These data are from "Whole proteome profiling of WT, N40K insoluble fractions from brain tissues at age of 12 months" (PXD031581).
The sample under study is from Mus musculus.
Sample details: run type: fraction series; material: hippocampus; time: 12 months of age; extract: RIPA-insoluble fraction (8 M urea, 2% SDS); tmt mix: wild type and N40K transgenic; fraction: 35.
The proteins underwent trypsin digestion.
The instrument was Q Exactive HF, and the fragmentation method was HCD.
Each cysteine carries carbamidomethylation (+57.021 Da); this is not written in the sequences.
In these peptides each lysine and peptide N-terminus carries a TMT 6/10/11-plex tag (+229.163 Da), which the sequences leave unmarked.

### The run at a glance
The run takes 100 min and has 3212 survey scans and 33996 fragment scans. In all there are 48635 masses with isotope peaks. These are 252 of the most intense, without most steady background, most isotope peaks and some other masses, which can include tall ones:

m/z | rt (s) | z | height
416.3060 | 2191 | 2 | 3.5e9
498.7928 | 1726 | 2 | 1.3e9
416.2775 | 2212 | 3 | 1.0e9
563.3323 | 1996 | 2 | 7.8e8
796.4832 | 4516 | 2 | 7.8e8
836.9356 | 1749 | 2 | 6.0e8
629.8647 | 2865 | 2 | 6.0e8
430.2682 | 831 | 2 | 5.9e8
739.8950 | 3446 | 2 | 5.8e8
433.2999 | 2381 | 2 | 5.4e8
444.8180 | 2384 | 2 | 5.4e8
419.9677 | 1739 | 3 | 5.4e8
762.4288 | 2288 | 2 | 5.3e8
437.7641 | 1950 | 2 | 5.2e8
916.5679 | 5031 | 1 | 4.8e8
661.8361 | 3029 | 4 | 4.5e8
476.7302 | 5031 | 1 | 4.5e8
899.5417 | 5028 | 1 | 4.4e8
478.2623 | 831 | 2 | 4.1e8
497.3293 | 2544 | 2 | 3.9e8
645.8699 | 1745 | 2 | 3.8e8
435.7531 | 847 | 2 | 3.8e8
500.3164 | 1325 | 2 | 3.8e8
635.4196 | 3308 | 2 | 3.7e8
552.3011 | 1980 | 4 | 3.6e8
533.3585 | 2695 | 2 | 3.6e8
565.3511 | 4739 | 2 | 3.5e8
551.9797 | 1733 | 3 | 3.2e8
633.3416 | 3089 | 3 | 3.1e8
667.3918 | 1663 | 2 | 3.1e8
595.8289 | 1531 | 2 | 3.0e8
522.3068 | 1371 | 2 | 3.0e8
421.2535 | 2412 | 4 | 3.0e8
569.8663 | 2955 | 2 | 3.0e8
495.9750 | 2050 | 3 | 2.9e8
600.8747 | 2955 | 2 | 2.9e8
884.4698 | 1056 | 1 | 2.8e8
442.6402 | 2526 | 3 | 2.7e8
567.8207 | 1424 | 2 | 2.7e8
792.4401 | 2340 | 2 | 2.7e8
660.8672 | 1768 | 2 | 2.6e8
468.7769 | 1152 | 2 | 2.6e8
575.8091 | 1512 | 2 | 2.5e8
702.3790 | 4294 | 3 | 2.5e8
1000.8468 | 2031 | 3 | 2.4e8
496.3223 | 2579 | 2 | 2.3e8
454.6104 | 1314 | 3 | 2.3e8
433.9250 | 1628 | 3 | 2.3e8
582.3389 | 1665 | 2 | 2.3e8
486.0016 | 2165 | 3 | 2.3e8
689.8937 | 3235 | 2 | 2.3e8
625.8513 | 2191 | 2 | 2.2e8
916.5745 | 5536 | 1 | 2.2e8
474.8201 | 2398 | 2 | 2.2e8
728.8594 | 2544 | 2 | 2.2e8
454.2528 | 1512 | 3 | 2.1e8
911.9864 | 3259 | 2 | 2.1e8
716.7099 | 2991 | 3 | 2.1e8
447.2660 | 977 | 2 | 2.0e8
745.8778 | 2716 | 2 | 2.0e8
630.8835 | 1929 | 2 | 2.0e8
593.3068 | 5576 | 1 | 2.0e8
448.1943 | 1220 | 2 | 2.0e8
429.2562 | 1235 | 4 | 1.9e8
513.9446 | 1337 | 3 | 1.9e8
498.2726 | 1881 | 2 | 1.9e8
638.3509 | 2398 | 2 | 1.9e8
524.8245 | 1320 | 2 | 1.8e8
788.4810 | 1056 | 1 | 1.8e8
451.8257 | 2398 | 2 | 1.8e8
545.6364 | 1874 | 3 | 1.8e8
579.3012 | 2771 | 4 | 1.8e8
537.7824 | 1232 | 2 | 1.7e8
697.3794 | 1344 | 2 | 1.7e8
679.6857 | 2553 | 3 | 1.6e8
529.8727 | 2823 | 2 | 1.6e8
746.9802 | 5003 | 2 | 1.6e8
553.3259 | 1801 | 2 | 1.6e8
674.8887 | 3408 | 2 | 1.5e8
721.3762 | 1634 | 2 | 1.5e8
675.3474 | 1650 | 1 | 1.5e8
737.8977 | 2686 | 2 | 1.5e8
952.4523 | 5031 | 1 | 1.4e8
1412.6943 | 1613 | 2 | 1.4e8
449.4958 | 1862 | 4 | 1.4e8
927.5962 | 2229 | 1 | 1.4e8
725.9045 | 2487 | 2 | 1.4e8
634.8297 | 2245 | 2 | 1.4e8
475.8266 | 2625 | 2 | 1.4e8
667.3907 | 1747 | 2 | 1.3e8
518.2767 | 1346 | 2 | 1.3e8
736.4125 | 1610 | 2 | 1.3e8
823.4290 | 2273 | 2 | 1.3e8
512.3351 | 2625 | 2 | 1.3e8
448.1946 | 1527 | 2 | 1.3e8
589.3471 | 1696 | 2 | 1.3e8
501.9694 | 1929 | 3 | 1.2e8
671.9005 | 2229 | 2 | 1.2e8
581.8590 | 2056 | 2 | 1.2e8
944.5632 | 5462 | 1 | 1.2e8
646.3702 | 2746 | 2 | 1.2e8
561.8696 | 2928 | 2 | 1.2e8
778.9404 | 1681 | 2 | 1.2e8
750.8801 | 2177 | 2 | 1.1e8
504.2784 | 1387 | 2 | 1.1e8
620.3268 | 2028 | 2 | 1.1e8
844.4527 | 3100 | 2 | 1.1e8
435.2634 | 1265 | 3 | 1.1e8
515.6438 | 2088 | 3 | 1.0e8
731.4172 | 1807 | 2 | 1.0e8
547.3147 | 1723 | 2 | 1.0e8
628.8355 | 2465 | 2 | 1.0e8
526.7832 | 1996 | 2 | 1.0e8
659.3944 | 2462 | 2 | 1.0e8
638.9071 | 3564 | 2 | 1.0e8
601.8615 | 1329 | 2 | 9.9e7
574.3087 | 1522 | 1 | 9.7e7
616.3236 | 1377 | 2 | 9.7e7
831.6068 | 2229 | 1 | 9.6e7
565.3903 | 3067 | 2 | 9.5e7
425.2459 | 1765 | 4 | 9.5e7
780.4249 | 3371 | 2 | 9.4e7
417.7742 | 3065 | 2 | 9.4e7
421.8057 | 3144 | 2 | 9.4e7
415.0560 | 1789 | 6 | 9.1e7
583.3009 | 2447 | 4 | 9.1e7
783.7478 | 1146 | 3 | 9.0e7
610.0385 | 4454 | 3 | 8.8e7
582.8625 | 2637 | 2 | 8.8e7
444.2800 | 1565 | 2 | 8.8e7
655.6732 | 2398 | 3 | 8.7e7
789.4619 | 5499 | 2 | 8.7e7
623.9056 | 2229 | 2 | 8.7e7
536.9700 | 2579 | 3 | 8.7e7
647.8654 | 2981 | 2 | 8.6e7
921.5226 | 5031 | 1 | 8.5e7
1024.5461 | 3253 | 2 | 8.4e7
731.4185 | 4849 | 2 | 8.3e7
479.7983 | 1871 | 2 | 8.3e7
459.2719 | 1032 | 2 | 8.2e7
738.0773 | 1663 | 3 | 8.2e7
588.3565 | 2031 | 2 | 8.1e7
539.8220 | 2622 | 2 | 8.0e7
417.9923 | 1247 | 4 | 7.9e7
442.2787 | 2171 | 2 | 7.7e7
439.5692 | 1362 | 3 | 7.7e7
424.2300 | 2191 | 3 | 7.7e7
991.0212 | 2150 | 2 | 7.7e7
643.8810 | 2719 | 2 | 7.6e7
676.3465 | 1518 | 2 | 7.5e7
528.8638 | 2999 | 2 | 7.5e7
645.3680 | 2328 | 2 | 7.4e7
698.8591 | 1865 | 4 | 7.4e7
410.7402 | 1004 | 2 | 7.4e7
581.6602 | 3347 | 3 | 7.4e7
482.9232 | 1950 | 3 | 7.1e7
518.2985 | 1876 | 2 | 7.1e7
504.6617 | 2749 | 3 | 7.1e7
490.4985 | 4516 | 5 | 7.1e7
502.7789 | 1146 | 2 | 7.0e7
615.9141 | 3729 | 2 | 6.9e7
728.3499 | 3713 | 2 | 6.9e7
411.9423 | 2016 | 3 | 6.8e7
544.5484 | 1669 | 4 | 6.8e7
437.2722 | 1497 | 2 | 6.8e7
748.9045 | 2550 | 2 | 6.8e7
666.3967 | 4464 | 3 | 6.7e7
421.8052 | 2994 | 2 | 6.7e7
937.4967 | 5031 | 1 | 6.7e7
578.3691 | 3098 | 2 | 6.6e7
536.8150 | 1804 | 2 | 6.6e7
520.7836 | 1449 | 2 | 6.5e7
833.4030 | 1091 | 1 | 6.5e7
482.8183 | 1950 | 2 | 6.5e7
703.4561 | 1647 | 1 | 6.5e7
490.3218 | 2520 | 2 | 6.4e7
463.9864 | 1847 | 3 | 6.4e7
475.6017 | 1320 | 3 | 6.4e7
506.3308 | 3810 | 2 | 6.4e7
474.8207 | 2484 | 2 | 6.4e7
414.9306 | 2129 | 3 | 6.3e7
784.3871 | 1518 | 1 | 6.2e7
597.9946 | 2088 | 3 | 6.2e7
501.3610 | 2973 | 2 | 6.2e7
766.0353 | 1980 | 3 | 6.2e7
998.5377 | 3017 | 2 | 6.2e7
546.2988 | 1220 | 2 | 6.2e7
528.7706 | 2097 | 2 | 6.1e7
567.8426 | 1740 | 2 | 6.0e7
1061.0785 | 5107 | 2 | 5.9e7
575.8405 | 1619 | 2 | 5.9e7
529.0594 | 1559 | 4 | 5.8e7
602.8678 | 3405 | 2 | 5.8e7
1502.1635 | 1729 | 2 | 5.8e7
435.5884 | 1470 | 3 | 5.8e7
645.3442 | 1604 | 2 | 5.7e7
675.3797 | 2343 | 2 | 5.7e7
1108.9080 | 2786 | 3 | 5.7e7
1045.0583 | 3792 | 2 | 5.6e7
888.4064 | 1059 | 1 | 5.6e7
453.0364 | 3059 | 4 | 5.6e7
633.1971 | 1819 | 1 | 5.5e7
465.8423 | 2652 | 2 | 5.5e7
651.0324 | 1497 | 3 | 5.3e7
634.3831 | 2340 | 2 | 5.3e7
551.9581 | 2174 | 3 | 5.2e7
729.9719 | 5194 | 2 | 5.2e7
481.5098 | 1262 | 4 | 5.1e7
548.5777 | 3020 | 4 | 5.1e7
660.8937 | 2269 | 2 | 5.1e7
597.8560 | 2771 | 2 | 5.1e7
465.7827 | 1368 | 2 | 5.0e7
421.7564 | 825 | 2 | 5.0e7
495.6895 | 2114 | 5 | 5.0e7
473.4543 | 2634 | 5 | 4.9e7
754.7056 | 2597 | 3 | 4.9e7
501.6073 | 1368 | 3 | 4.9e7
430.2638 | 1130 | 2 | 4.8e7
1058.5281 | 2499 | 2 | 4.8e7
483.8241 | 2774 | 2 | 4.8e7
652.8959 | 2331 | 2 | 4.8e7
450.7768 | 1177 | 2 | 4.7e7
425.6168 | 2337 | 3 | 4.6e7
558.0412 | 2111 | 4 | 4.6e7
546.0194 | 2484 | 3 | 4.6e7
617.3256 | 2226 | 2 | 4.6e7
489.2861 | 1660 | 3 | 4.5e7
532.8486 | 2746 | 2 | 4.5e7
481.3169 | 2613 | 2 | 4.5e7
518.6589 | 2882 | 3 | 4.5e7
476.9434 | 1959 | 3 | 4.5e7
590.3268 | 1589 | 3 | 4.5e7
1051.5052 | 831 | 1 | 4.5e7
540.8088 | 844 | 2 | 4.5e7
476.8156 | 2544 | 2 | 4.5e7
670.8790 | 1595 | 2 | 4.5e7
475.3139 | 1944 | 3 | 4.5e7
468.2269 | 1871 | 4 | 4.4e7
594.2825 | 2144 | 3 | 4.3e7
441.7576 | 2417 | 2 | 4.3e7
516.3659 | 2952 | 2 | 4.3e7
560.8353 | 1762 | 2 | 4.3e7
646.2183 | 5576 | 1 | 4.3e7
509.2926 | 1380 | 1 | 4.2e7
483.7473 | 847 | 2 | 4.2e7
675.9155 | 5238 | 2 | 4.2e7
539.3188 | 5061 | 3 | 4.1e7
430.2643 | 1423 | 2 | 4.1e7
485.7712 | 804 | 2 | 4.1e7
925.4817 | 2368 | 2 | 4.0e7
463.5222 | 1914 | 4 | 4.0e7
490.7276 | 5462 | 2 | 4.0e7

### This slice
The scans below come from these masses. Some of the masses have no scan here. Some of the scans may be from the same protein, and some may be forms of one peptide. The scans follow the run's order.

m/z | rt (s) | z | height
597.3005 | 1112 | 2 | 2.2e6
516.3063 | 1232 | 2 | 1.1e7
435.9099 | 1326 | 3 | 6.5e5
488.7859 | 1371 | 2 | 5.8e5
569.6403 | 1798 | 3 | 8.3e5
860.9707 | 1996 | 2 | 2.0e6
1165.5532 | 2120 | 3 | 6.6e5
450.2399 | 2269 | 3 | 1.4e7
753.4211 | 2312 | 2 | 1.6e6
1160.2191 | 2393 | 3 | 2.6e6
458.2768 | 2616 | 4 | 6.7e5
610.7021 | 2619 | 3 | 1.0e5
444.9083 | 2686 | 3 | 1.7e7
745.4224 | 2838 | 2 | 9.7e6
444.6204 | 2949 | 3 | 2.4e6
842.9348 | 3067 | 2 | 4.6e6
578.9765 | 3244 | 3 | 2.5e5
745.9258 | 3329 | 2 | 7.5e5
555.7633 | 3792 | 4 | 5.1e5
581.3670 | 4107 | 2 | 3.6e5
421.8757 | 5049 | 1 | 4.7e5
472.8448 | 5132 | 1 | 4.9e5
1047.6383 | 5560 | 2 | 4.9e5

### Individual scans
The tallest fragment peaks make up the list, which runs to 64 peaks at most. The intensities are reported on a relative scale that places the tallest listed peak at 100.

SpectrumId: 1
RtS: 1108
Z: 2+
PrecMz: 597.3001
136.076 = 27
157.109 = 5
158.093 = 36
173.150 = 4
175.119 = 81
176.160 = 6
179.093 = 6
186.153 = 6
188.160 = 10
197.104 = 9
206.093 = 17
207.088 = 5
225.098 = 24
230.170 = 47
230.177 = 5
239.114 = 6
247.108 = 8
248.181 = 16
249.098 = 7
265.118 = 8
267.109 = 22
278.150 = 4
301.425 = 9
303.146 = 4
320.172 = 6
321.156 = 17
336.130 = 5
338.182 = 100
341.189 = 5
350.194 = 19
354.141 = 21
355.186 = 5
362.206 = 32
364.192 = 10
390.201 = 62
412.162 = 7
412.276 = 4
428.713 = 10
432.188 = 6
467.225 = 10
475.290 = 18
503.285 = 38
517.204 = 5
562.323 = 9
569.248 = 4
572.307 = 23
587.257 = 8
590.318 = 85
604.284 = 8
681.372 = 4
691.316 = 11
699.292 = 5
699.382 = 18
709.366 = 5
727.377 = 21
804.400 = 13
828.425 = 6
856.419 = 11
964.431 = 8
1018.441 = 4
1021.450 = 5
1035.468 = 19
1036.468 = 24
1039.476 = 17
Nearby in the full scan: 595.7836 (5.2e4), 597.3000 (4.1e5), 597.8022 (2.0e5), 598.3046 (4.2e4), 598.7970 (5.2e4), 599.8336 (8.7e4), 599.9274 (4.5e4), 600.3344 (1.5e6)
Call: CISHEYR
Match probability: 99%
Annotated peaks: 175.119 y1 | 338.182 y2 | 467.225 y3 | 604.284 y4 | 691.316 y5 | 804.400 y6 | 390.201 b1 | 503.285 b2 | 590.318 b3 | 727.377 b4 | 364.192 b4²⁺ | 856.419 b5 | 428.713 b5²⁺ | 157.109 y1-H2O | 158.093 y1-NH3 | 320.172 y2-H2O | 321.156 y2-NH3 | 587.257 y4-NH3 | 572.307 b3-H2O | 709.366 b4-H2O | 355.186 b4-H2O²⁺ | 362.206 a1 | 475.290 a2 | 562.323 a3 | 699.382 a4 | 828.425 a5 | 197.104 int SH-CO | 207.088 int SH-H2O | 225.098 int SH | 239.114 int HE-CO | 249.098 int HE-H2O | 267.109 int HE | 336.130 int SHE-H2O | 354.141 int SHE | 517.204 int SHEY | 136.076 imm(Y) | 230.170 whole tag

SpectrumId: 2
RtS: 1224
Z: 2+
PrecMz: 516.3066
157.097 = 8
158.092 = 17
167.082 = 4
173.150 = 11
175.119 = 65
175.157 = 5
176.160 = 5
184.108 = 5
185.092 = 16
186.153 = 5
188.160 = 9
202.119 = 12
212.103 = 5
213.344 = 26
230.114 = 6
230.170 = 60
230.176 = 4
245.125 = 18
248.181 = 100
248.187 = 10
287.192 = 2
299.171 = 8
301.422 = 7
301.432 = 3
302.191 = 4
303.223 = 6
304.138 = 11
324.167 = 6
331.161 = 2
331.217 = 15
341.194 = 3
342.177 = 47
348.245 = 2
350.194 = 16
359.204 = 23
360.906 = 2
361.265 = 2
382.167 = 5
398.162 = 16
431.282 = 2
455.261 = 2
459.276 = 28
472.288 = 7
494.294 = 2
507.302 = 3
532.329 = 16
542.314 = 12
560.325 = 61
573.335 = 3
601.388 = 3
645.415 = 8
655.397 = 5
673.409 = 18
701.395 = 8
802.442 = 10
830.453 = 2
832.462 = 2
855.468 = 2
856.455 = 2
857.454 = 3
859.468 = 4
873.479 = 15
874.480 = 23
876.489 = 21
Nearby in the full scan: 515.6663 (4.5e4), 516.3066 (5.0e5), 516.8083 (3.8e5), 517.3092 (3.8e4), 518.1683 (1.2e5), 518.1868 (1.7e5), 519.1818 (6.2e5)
Call: TQTLPSR
Match probability: 95%
Annotated peaks: 175.119 y1 | 359.204 y3 | 472.288 y4 | 573.335 y5 | 701.395 y6 | 331.217 b1 | 459.276 b2 | 560.325 b3 | 673.409 b4 | 158.092 y1-NH3 | 245.125 y2-NH3 | 341.194 y3-H2O | 342.177 y3-NH3 | 455.261 y4-NH3 | 542.314 b3-H2O | 655.397 b4-H2O | 303.223 a1 | 431.282 a2 | 532.329 a3 | 645.415 a4 | 507.302 precursor-H2O²⁺ | 157.097 int PS-CO | 167.082 int PS-H2O | 185.092 int PS | 202.119 int QT-CO | 212.103 int QT-H2O | 230.114 int QT | 230.170 whole tag

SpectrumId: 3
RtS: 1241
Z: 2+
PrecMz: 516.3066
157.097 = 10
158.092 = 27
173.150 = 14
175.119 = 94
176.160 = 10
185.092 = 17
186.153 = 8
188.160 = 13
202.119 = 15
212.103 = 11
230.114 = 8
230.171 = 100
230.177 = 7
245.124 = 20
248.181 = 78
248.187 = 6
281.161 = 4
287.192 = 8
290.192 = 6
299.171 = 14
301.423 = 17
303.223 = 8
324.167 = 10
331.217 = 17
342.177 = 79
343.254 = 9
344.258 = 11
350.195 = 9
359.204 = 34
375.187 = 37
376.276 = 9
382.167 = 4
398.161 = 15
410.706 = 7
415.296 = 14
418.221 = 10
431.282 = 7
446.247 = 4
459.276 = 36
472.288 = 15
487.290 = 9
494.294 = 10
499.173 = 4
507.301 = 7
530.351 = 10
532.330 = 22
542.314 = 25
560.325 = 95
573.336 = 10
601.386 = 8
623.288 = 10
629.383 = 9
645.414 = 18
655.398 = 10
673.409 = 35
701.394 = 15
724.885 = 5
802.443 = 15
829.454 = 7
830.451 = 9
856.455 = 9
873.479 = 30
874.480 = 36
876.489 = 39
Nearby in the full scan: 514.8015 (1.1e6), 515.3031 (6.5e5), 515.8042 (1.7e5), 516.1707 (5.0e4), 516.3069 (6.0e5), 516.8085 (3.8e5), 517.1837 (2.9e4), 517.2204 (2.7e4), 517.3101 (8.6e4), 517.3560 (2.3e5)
The same precursor as scan 2 and at about the same time. The peaks in common include that scan's b2, b3, b4, y1, y3, y4, y5 and y6.
Call: TQTLPSR
Match probability: 95%
Annotated peaks: 175.119 y1 | 359.204 y3 | 472.288 y4 | 573.336 y5 | 701.394 y6 | 331.217 b1 | 459.276 b2 | 560.325 b3 | 673.409 b4 | 158.092 y1-NH3 | 245.124 y2-NH3 | 342.177 y3-NH3 | 542.314 b3-H2O | 655.398 b4-H2O | 303.223 a1 | 431.282 a2 | 532.330 a3 | 645.414 a4 | 507.301 precursor-H2O²⁺ | 157.097 int PS-CO | 185.092 int PS | 202.119 int QT-CO | 212.103 int QT-H2O | 230.114 int QT | 230.171 whole tag

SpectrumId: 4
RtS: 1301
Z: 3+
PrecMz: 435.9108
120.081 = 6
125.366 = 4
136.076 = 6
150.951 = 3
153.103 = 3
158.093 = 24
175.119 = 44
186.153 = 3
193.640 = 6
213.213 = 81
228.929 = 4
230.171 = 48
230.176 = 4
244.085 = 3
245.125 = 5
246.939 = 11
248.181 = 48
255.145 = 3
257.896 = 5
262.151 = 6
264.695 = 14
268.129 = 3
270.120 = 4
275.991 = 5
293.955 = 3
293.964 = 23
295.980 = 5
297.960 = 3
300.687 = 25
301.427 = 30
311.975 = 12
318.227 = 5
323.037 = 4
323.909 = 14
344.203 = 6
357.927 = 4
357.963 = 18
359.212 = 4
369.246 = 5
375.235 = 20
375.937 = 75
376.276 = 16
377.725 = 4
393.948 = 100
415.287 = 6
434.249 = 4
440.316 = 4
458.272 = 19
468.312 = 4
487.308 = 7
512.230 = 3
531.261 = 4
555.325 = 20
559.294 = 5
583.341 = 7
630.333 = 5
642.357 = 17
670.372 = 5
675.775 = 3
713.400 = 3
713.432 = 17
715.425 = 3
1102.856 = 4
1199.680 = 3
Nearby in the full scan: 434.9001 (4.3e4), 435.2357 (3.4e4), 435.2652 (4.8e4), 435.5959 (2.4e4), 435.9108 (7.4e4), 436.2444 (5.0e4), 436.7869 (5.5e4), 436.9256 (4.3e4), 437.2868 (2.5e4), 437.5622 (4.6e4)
Call: RVDSPM[+15.9949]LSR
Match probability: 99%
Annotated peaks: 175.119 y1 | 262.151 y2 | 375.235 y3 | 193.640 b1²⁺ | 300.687 b3²⁺ | 344.203 b4²⁺ | 158.093 y1-NH3 | 245.125 y2-NH3 | 458.272 y4-CH4SO | 555.325 y5-CH4SO | 642.357 y6-CH4SO | 468.312 b2-NH3 | 583.341 b3-NH3 | 670.372 b4-NH3 | 230.171 whole tag

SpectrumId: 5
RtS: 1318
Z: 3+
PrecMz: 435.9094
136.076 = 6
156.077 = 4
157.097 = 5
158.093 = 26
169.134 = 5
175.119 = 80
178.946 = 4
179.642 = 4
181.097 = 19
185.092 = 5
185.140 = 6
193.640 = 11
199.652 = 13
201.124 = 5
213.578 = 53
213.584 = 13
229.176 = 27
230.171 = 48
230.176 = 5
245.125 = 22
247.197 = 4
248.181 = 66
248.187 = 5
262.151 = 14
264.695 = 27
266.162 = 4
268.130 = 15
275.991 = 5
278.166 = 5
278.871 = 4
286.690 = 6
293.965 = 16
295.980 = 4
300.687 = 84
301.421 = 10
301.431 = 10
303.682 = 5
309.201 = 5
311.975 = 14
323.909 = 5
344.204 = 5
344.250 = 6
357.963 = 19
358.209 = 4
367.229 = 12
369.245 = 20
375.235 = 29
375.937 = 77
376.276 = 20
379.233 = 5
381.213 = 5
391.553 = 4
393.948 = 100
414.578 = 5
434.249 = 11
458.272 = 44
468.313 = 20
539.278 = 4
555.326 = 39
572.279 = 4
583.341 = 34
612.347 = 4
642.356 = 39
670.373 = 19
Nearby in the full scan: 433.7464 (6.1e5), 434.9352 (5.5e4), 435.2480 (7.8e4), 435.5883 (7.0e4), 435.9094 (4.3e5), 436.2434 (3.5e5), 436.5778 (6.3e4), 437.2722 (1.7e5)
Same precursor as scan 4 and at about the same time. Shared peaks include that scan's b1²⁺, b3²⁺, b4²⁺, y1, y2 and y3.
Call: RVDSPM[+15.9949]LSR
Match probability: 99%
Annotated peaks: 175.119 y1 | 262.151 y2 | 375.235 y3 | 193.640 b1²⁺ | 300.687 b3²⁺ | 344.204 b4²⁺ | 158.093 y1-NH3 | 245.125 y2-NH3 | 358.209 y3-NH3 | 458.272 y4-CH4SO | 555.326 y5-CH4SO | 642.356 y6-CH4SO | 468.313 b2-NH3 | 583.341 b3-NH3 | 670.373 b4-NH3 | 414.578 precursor-CH4SO³⁺ | 230.171 whole tag

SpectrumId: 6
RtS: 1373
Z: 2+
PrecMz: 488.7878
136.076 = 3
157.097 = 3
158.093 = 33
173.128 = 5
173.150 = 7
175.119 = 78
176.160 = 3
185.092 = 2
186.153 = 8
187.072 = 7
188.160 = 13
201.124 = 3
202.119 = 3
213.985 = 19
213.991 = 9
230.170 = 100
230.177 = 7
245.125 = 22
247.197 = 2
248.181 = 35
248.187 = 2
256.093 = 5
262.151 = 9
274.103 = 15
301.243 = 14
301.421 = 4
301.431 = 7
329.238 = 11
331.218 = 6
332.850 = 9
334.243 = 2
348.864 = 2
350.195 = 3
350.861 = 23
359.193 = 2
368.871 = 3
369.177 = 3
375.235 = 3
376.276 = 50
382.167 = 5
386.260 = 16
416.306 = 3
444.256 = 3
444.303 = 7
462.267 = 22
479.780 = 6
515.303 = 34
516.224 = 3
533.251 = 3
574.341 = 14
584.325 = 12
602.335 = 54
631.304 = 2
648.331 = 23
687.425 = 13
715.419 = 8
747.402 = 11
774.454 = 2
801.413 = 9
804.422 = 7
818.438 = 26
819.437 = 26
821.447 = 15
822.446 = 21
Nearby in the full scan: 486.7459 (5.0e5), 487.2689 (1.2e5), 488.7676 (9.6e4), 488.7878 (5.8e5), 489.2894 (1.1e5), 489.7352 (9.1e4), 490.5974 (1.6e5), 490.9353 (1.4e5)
Call: VGESLSR
Match probability: 99%
Annotated peaks: 175.119 y1 | 262.151 y2 | 375.235 y3 | 462.267 y4 | 648.331 y6 | 329.238 b1 | 386.260 b2 | 515.303 b3 | 602.335 b4 | 715.419 b5 | 158.093 y1-NH3 | 245.125 y2-NH3 | 444.256 y4-H2O | 631.304 y6-NH3 | 584.325 b4-H2O | 301.243 a1 | 574.341 a4 | 687.425 a5 | 479.780 precursor-H2O²⁺ | 256.093 int GES-H2O | 274.103 int GES | 230.170 whole tag

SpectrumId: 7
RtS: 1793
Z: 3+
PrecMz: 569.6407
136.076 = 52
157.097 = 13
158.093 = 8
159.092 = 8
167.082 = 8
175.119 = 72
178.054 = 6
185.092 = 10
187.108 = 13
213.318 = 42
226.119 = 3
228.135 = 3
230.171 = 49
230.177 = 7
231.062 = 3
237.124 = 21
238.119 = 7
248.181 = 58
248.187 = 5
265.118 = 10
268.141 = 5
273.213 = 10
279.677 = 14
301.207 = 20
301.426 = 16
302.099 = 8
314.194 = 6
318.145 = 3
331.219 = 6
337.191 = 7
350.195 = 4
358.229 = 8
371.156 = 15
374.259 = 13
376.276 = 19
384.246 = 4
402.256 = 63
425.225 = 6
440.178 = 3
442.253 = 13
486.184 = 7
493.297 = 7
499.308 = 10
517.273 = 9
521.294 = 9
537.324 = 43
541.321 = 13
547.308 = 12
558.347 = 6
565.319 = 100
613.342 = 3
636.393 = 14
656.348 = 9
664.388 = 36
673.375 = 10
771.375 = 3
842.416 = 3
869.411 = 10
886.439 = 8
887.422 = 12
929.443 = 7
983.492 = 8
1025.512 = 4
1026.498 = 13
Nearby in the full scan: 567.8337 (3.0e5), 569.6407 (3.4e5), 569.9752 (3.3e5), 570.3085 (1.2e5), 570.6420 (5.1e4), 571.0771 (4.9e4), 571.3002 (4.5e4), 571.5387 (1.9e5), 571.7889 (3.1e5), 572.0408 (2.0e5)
Call: RATYVPSADDVQR
Match probability: 70%
Not ruled out: anything else (30%)
Annotated peaks: 175.119 y1 | 517.273 y4 | 887.422 y8 | 158.093 y1-NH3 | 869.411 y8-H2O | 136.076 imm(Y) | 230.171 whole tag

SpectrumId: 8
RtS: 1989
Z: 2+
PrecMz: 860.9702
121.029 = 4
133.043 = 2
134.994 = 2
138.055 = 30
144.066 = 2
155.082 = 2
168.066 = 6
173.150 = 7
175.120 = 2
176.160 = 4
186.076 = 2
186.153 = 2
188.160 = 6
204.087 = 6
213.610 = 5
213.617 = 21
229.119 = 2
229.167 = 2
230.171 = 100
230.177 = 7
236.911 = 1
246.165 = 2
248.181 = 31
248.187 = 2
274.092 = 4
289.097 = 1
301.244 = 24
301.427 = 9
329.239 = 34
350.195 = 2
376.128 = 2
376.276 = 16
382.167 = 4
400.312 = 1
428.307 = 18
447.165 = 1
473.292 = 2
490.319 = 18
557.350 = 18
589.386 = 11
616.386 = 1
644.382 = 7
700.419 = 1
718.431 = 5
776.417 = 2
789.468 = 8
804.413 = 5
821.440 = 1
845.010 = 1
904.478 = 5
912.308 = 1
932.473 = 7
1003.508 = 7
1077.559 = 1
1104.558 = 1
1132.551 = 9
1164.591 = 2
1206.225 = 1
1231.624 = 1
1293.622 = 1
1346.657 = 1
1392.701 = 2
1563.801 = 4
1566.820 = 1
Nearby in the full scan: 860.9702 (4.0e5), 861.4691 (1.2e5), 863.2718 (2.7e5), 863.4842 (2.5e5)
Call: VVESCQAEVNK
Match probability: 99%
Annotated peaks: 376.276 y1 | 490.319 y2 | 589.386 y3 | 718.431 y4 | 789.468 y5 | 1077.559 y7 | 1164.591 y8 | 1293.622 y9 | 1392.701 y10 | 329.239 b1 | 428.307 b2 | 557.350 b3 | 644.382 b4 | 804.413 b5 | 932.473 b6 | 1003.508 b7 | 1132.551 b8 | 1231.624 b9 | 473.292 y2-NH3 | 700.419 y4-H2O | 301.244 a1 | 400.312 a2 | 616.386 a4 | 776.417 a5 | 904.478 a6 | 1104.558 a8 | 229.119 int VE | 289.097 int CQ | 376.128 int SCQ | 447.165 int SCQA | 133.043 imm(C(cam)) | 230.171 whole tag

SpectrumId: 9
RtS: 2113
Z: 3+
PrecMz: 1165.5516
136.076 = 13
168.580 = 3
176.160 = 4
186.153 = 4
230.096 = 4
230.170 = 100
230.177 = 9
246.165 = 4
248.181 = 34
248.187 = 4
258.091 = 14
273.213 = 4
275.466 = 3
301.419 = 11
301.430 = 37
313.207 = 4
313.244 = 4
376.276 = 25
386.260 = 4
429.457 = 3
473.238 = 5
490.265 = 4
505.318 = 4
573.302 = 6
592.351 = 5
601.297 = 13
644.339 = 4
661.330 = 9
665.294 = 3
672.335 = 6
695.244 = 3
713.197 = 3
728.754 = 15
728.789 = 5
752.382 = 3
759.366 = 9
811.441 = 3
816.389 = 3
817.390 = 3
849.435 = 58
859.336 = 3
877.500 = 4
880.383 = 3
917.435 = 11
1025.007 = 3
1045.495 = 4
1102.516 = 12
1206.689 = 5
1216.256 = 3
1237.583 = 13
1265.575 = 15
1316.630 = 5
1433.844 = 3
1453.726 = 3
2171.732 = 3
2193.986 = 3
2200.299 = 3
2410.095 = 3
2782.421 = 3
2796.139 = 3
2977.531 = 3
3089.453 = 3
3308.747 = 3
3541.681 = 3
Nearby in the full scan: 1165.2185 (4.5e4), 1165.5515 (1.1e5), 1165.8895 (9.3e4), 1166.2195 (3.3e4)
Call: M[+15.9949]CQASGTQGYPCEGTGEEVKPCSEK with an M+1 precursor
Match probability: 90%
Annotated peaks: 376.276 y1 | 505.318 y2 | 592.351 y3 | 752.382 y4 | 849.435 y5 | 1206.689 y6 | 665.294 b3 | 880.383 b6 | 473.238 b2-CH4SO | 601.297 b3-CH4SO | 672.335 b4-CH4SO | 759.366 b5-CH4SO | 816.389 b6-CH4SO | 917.435 b7-CH4SO | 1045.495 b8-CH4SO | 1102.516 b9-CH4SO | 1265.575 b10-CH4SO | 136.076 imm(Y) | 230.170 whole tag | 817.390 b6-CH4SO iso1

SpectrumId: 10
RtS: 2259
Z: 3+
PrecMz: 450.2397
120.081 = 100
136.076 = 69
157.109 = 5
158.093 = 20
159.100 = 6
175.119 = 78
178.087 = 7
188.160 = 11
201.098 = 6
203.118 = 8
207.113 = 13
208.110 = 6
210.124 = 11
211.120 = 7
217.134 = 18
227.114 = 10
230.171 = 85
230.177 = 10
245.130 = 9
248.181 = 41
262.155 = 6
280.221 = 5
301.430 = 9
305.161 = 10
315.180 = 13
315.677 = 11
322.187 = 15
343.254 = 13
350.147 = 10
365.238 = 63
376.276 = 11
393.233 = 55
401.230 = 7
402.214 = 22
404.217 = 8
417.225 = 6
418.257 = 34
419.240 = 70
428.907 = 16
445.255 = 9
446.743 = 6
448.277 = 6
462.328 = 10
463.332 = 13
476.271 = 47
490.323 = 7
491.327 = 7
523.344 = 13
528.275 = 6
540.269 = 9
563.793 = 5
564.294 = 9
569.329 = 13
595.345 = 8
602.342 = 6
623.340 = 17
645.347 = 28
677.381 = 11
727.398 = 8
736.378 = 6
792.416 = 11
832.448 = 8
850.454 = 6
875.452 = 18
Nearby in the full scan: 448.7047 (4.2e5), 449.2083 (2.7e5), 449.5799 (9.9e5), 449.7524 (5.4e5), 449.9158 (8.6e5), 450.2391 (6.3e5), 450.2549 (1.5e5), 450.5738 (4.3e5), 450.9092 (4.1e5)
Call: YM[+15.9949]FSRPFR
Match probability: 98%
Annotated peaks: 175.119 y1 | 322.187 y2 | 419.240 y3 | 210.124 y3²⁺ | 393.233 b1 | 540.269 b2 | 157.109 y1-H2O | 158.093 y1-NH3 | 305.161 y2-NH3 | 401.230 y3-H2O | 402.214 y3-NH3 | 645.347 y5-NH3 | 792.416 y6-NH3 | 476.271 b2-CH4SO | 623.340 b3-CH4SO | 365.238 a1 | 428.907 precursor-CH4SO³⁺ | 217.134 int PF-CO | 245.130 int PF | 120.081 imm(F) | 136.076 imm(Y) | 230.171 whole tag

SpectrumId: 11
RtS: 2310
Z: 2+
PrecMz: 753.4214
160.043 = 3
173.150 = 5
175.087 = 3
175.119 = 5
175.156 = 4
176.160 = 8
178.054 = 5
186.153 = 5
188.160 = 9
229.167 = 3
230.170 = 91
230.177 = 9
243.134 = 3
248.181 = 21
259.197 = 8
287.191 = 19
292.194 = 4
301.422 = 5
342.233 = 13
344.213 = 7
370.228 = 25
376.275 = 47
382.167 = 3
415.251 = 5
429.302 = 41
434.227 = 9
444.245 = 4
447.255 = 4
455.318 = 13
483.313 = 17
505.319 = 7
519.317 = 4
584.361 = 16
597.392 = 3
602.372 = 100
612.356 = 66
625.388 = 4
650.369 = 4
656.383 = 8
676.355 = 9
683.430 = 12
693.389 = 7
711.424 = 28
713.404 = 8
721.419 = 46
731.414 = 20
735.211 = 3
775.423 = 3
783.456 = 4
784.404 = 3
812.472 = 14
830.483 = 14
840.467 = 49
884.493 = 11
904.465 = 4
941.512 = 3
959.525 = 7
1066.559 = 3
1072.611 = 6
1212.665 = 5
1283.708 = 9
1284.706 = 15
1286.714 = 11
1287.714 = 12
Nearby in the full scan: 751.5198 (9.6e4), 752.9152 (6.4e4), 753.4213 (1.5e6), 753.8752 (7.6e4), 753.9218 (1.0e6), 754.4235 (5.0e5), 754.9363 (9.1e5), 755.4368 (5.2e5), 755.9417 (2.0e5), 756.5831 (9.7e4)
Call: GM[+15.9949]IEVEPEK
Match probability: 99%
Annotated peaks: 376.275 y1 | 505.319 y2 | 602.372 y3 | 731.414 y4 | 830.483 y5 | 959.525 y6 | 1072.611 y7 | 287.191 b1 | 434.227 b2 | 676.355 b4 | 775.423 b5 | 904.465 b6 | 584.361 y3-H2O | 713.404 y4-H2O | 812.472 y5-H2O | 941.512 y6-H2O | 370.228 b2-CH4SO | 483.313 b3-CH4SO | 612.356 b4-CH4SO | 711.424 b5-CH4SO | 840.467 b6-CH4SO | 1066.559 b8-CH4SO | 259.197 a1 | 519.317 a3 | 721.419 precursor-CH4SO²⁺ | 230.170 whole tag

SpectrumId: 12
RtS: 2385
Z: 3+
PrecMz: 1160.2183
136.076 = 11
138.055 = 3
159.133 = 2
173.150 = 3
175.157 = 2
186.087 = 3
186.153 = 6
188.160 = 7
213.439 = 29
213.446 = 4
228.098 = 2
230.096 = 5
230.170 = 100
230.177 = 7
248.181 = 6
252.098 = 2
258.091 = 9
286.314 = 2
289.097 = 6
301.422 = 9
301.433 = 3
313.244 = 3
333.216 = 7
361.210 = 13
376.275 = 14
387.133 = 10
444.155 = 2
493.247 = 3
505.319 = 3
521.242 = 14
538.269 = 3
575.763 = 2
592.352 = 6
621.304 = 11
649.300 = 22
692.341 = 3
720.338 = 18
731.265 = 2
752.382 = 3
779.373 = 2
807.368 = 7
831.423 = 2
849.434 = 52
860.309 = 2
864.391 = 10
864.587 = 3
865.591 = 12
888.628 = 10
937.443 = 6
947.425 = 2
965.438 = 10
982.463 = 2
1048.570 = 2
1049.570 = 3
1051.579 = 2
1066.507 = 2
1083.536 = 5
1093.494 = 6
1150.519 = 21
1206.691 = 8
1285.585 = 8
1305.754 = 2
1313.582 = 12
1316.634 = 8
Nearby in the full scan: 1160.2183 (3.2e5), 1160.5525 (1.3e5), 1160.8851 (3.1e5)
Call: MCQASGTQGYPCEGTGEEVKPCSEK with an M+1 precursor
Match probability: 99%
Annotated peaks: 376.275 y1 | 505.319 y2 | 592.352 y3 | 752.382 y4 | 849.434 y5 | 1206.691 y6 | 1305.754 y7 | 361.210 b1 | 521.242 b2 | 649.300 b3 | 720.338 b4 | 807.368 b5 | 864.391 b6 | 965.438 b7 | 1093.494 b8 | 1150.519 b9 | 1313.582 b10 | 831.423 y5-H2O | 947.425 b7-H2O | 333.216 a1 | 493.247 a2 | 621.304 a3 | 692.341 a4 | 779.373 a5 | 937.443 a7 | 1285.585 a10 | 186.087 int QG | 230.096 int PC-CO | 258.091 int PC | 289.097 int CQ | 387.133 int PCE | 444.155 int PCEG | 136.076 imm(Y) | 230.170 whole tag

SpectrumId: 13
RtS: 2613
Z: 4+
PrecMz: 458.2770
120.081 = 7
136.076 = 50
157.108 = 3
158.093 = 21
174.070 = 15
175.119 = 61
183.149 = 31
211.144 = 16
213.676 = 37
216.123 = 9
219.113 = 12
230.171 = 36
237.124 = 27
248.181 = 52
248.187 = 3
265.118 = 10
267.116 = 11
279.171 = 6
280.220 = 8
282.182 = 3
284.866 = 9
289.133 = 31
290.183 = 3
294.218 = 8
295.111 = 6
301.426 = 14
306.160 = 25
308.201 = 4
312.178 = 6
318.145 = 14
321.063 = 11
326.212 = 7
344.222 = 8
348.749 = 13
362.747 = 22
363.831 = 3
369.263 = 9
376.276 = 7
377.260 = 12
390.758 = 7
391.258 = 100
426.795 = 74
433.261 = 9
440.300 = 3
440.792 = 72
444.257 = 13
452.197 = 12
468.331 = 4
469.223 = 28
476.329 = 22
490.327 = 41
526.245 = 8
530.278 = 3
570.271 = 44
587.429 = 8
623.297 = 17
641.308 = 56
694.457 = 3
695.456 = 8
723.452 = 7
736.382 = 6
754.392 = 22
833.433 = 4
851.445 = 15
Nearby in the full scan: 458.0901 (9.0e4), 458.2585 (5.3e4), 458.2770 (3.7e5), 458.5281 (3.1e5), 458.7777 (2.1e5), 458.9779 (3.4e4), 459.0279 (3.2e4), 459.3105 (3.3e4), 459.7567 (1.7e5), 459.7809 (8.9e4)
Call: KHGVVPLATYMR
Match probability: 99%
Annotated peaks: 175.119 y1 | 306.160 y2 | 469.223 y3 | 570.271 y4 | 641.308 y5 | 754.392 y6 | 851.445 y7 | 587.429 b1 | 294.218 b1²⁺ | 362.747 b2²⁺ | 391.258 b3²⁺ | 440.792 b4²⁺ | 490.327 b5²⁺ | 157.108 y1-H2O | 158.093 y1-NH3 | 289.133 y2-NH3 | 452.197 y3-NH3 | 623.297 y5-H2O | 736.382 y6-H2O | 833.433 y7-H2O | 183.149 int PL-CO | 211.144 int PL | 237.124 int TY-CO | 265.118 int TY | 267.116 int YM-CO | 282.182 int PLA | 295.111 int YM | 136.076 imm(Y) | 230.171 whole tag

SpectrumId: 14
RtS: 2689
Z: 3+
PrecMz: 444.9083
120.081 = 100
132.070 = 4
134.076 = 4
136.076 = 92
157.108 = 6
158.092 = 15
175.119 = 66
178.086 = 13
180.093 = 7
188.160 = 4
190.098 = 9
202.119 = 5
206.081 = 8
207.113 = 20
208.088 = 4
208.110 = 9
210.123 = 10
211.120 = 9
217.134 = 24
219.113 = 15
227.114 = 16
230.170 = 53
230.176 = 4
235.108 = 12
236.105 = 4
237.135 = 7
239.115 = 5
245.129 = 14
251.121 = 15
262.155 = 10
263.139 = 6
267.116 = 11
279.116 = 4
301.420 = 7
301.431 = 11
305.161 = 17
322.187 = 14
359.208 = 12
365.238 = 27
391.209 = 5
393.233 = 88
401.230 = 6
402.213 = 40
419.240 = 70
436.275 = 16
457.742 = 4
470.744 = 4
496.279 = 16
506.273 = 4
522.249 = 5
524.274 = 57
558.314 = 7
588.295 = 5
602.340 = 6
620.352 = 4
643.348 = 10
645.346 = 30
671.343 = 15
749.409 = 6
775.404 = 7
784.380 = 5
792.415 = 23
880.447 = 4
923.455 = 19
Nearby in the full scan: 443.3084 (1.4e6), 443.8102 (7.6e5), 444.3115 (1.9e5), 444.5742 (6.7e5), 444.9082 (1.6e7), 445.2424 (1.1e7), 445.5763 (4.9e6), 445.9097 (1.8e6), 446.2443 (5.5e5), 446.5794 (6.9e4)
Against scan 10, this peptide measures about 15.99 Da lighter. Shared peaks include that scan's b1, y1, y2, y3 and y3²⁺. Shifted by that mass: that scan's b2 to 524.274.
Call: YMFSRPFR
Match probability: 99%
Annotated peaks: 175.119 y1 | 322.187 y2 | 419.240 y3 | 210.123 y3²⁺ | 470.744 y7²⁺ | 393.233 b1 | 524.274 b2 | 671.343 b3 | 457.742 b5²⁺ | 506.273 b6²⁺ | 157.108 y1-H2O | 158.092 y1-NH3 | 305.161 y2-NH3 | 401.230 y3-H2O | 402.213 y3-NH3 | 558.314 y4-NH3 | 645.346 y5-NH3 | 792.415 y6-NH3 | 923.455 y7-NH3 | 365.238 a1 | 496.279 a2 | 643.348 a3 | 207.113 int FS-CO | 217.134 int PF-CO | 235.108 int FS | 245.129 int PF | 251.121 int MF-CO | 279.116 int MF | 391.209 int FSR | 522.249 int MFSR | 120.081 imm(F) | 136.076 imm(Y) | 230.170 whole tag

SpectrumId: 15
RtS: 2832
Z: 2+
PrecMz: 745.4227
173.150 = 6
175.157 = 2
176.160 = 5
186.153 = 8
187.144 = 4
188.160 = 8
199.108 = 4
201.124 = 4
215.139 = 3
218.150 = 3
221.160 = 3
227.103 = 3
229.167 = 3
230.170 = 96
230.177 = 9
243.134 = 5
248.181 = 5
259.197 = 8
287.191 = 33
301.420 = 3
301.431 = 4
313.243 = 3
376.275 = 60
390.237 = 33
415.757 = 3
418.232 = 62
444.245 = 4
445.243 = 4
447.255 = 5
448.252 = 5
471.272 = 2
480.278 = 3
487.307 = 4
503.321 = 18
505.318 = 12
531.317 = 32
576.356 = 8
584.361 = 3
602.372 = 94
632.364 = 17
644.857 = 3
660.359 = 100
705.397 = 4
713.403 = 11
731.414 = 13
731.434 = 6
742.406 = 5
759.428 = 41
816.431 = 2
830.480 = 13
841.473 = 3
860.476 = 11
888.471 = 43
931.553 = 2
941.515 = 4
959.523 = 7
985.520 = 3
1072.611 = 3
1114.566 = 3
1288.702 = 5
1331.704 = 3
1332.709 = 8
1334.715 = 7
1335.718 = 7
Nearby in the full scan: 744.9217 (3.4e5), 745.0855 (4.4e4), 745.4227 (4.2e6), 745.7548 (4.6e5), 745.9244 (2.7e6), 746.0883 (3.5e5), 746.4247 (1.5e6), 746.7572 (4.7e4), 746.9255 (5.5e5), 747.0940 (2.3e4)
Relative to scan 11, this peptide measures about 16.00 Da lighter. Shared peaks include that scan's b1, y1, y2, y3, y4, y5, y6 and y7. Shifted by that mass: scan 11's b2 to 418.232, b4 to 660.359, b5 to 759.428, b6 to 888.471.
Call: GMIEVEPEK
Match probability: 99%
Annotated peaks: 376.275 y1 | 505.318 y2 | 602.372 y3 | 731.414 y4 | 830.480 y5 | 959.523 y6 | 1072.611 y7 | 287.191 b1 | 418.232 b2 | 531.317 b3 | 660.359 b4 | 759.428 b5 | 888.471 b6 | 985.520 b7 | 1114.566 b8 | 487.307 y2-H2O | 584.361 y3-H2O | 713.403 y4-H2O | 941.515 y6-H2O | 259.197 a1 | 390.237 a2 | 503.321 a3 | 632.364 a4 | 731.434 a5 | 860.476 a6 | 199.108 int EP-CO | 215.139 int IE-CO | 227.103 int EP | 243.134 int IE | 230.170 whole tag

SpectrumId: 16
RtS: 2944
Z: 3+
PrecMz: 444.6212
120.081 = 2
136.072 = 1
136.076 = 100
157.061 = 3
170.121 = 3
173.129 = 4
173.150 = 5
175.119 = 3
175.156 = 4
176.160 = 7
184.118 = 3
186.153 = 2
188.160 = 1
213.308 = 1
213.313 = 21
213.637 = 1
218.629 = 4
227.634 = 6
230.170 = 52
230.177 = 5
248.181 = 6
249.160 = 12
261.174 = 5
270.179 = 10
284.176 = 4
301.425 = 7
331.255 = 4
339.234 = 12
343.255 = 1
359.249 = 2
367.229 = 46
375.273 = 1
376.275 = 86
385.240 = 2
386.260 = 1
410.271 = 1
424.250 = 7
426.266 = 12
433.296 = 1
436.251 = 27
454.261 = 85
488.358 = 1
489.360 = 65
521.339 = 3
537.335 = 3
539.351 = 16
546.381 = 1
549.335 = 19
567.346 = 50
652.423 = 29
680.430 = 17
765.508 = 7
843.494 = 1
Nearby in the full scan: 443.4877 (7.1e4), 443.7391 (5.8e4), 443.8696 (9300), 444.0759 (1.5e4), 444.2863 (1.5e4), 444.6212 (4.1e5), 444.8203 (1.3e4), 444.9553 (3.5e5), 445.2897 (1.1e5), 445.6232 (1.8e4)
Call: HSLLYLK
Match probability: 99%
Annotated peaks: 376.275 y1 | 489.360 y2 | 652.423 y3 | 765.508 y4 | 367.229 b1 | 184.118 b1²⁺ | 454.261 b2 | 227.634 b2²⁺ | 567.346 b3 | 284.176 b3²⁺ | 680.430 b4 | 843.494 b5 | 359.249 y1-NH3 | 436.251 b2-H2O | 218.629 b2-H2O²⁺ | 549.335 b3-H2O | 339.234 a1 | 426.266 a2 | 539.351 a3 | 136.076 imm(Y) | 230.170 whole tag

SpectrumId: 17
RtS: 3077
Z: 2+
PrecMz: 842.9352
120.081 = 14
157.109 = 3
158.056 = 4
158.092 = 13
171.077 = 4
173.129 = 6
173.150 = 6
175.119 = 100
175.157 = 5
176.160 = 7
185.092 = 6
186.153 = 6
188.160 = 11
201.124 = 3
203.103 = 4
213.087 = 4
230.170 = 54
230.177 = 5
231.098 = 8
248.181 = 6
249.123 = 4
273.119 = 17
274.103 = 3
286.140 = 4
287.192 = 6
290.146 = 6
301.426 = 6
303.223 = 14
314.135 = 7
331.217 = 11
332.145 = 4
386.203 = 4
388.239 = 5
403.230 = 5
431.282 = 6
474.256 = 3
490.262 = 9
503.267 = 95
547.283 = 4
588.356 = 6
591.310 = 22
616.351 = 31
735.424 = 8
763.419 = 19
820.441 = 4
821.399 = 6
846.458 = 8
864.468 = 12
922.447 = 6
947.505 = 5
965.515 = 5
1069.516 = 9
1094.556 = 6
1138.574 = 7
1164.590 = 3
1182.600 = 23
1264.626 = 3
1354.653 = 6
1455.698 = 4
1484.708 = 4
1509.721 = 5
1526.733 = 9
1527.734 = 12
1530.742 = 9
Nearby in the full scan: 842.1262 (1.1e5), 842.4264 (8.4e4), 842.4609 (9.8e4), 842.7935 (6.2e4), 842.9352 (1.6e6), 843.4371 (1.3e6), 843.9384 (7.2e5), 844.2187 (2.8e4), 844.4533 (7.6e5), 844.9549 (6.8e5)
Call: TGDIFTTETSIDR
Match probability: 99%
Annotated peaks: 175.119 y1 | 290.146 y2 | 403.230 y3 | 490.262 y4 | 591.310 y5 | 821.399 y7 | 922.447 y8 | 1069.516 y9 | 1182.600 y10 | 1354.653 y12 | 331.217 b1 | 388.239 b2 | 503.267 b3 | 616.351 b4 | 763.419 b5 | 864.468 b6 | 965.515 b7 | 1094.556 b8 | 157.109 y1-H2O | 158.092 y1-NH3 | 273.119 y2-NH3 | 386.203 y3-NH3 | 1164.590 y10-H2O | 846.458 b6-H2O | 947.505 b7-H2O | 1264.626 b10-H2O | 303.223 a1 | 588.356 a4 | 735.424 a5 | 173.129 int SI-CO | 185.092 int TT-H2O | 201.124 int SI | 203.103 int TT | 213.087 int TE-H2O | 231.098 int TE | 249.123 int FT | 286.140 int GDI | 314.135 int TTE-H2O | 332.145 int TTE | 120.081 imm(F) | 230.170 whole tag

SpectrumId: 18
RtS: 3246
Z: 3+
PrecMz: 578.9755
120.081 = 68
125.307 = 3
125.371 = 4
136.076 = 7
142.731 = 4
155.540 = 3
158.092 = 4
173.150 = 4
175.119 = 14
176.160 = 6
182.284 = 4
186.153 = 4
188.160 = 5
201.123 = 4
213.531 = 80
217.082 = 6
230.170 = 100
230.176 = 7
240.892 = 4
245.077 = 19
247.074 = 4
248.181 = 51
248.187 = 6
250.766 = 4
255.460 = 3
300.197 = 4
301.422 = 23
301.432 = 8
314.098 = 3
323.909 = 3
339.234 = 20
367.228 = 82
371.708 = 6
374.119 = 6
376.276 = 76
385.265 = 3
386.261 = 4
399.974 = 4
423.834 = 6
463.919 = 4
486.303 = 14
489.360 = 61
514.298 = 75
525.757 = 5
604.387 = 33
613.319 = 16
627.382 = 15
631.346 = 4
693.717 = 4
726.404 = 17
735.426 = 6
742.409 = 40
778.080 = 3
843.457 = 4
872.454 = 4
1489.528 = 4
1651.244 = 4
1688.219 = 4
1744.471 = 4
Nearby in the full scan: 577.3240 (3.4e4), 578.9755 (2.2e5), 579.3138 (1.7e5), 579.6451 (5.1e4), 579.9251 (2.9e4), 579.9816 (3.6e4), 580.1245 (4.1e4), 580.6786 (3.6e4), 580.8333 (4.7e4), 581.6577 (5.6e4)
Call: HFIDEEMDIK
Match probability: 99%
Annotated peaks: 376.276 y1 | 489.360 y2 | 604.387 y3 | 735.426 y4 | 367.228 b1 | 514.298 b2 | 627.382 b3 | 742.409 b4 | 371.708 b4²⁺ | 339.234 a1 | 486.303 a2 | 217.082 int DE-CO | 245.077 int DE | 247.074 int MD | 374.119 int DEE | 120.081 imm(F) | 230.170 whole tag

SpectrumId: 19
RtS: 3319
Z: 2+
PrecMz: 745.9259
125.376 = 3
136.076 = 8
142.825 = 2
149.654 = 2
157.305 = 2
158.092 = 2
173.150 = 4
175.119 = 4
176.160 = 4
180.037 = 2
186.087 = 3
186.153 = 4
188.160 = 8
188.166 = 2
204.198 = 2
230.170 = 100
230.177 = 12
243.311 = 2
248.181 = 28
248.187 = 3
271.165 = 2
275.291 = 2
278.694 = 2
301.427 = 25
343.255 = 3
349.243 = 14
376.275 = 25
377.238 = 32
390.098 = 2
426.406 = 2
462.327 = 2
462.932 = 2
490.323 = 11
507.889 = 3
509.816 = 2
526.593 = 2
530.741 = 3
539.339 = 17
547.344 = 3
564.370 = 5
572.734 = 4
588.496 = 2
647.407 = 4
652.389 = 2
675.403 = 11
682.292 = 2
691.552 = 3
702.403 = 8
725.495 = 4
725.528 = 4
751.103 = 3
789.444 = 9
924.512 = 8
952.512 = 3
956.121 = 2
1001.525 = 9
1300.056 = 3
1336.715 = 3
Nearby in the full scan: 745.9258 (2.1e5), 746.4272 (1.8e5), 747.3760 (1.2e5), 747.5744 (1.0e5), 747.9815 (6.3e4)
Call: FLGQNYYK
Match probability: 99%
Annotated peaks: 376.275 y1 | 539.339 y2 | 702.403 y3 | 1001.525 y6 | 377.238 b1 | 490.323 b2 | 547.344 b3 | 675.403 b4 | 789.444 b5 | 952.512 b6 | 349.243 a1 | 462.327 a2 | 647.407 a4 | 924.512 a6 | 136.076 imm(Y) | 230.170 whole tag

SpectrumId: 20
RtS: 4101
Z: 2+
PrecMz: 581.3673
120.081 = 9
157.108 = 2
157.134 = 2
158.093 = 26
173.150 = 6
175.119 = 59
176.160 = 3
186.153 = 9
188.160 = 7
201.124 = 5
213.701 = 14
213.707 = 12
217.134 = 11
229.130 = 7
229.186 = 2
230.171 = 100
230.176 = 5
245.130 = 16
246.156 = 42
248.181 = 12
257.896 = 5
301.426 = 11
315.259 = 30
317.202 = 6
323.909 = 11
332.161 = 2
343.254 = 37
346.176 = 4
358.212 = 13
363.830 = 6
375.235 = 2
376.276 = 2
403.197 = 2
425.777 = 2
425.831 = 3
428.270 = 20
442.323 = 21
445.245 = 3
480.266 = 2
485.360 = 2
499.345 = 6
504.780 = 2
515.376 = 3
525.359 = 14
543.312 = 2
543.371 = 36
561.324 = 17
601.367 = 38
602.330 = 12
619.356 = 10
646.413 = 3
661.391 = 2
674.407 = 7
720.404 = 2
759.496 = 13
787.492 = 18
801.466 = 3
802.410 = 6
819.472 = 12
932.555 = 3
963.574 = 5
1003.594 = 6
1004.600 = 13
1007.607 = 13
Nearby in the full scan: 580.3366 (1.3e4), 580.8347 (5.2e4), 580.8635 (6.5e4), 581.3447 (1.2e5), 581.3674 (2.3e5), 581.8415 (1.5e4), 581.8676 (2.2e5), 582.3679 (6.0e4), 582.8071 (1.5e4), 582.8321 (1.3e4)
Call: IVTPFLSR
Match probability: 95%
Annotated peaks: 175.119 y1 | 375.235 y3 | 619.356 y5 | 720.404 y6 | 819.472 y7 | 343.254 b1 | 442.323 b2 | 543.371 b3 | 787.492 b5 | 157.108 y1-H2O | 158.093 y1-NH3 | 358.212 y3-NH3 | 602.330 y5-NH3 | 801.466 y7-H2O | 525.359 b3-H2O | 315.259 a1 | 515.376 a3 | 759.496 a5 | 346.176 int TPF | 445.245 int VTPF | 120.081 imm(F) | 230.171 whole tag

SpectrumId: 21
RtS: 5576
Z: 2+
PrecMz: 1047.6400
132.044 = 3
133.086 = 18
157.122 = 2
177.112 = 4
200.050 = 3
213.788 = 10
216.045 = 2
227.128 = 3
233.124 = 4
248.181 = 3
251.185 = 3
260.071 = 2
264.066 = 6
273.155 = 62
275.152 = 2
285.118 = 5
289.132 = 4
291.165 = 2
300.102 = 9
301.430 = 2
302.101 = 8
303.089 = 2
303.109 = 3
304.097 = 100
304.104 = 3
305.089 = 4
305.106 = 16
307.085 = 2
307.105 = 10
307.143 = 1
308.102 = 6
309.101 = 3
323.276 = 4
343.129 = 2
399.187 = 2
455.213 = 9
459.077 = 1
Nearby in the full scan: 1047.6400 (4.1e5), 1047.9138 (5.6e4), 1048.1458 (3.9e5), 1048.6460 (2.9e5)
Call: unidentified

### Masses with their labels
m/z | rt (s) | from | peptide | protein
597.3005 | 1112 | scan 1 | CISHEYR | Adgrb2
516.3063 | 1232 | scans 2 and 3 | TQTLPSR | Brsk1
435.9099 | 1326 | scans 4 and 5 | RVDSPM[+15.9949]LSR | Brsk1
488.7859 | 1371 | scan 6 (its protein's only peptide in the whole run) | VGESLSR | Nmnat2 (rests on one peptide)
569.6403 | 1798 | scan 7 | RATYVPSADDVQR (uncertain) | Adgrb2, if the peptide is right
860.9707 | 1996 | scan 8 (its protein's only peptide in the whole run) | VVESCQAEVNK | Abraxas2 (rests on one peptide)
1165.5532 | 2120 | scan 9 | M[+15.9949]CQASGTQGYPCEGTGEEVKPCSEK with an M+1 precursor | Adgrb2
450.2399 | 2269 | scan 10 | YM[+15.9949]FSRPFR | Rpl21
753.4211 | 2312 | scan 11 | GM[+15.9949]IEVEPEK | Brsk1
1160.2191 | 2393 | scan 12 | MCQASGTQGYPCEGTGEEVKPCSEK with an M+1 precursor | Adgrb2
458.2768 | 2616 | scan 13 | KHGVVPLATYMR | Rpl21
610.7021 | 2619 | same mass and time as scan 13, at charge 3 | KHGVVPLATYMR | Rpl21
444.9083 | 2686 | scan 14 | YMFSRPFR | Rpl21
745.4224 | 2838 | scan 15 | GMIEVEPEK | Brsk1
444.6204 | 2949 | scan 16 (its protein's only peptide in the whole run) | HSLLYLK | Aatk (rests on one peptide)
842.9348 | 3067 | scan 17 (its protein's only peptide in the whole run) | TGDIFTTETSIDR | Pcdh1 (rests on one peptide)
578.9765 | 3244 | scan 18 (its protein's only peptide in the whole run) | HFIDEEMDIK | Otub2 (rests on one peptide)
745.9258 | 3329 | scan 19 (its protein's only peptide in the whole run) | FLGQNYYK | Ampd3 (rests on one peptide)
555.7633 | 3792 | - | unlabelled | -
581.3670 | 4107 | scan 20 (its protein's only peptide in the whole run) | IVTPFLSR | Prr7 (rests on one peptide)
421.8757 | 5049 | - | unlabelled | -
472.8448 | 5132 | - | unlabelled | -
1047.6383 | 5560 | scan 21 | unlabelled | -

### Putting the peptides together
- Scans 1, 9 and 12: 2 peptides of Adhesion G protein-coupled receptor B2 (Adgrb2, Q8CGM1). These scans cover residues 492-516 and 578-584 of its 1561 residues. Scan 7 may belong here too.
- Scans 2, 3, 4, 5, 11 and 15: 3 peptides of Serine/threonine-protein kinase BRSK1 (Brsk1, Q5RJI5). These scans cover residues 264-272, 381-389 and 475-481 of its 778 residues.
- Scans 10, 13 and 14: 2 peptides of Large ribosomal subunit protein eL21 (Rpl21, O09167). These scans cover residues 13-32 of its 160 residues.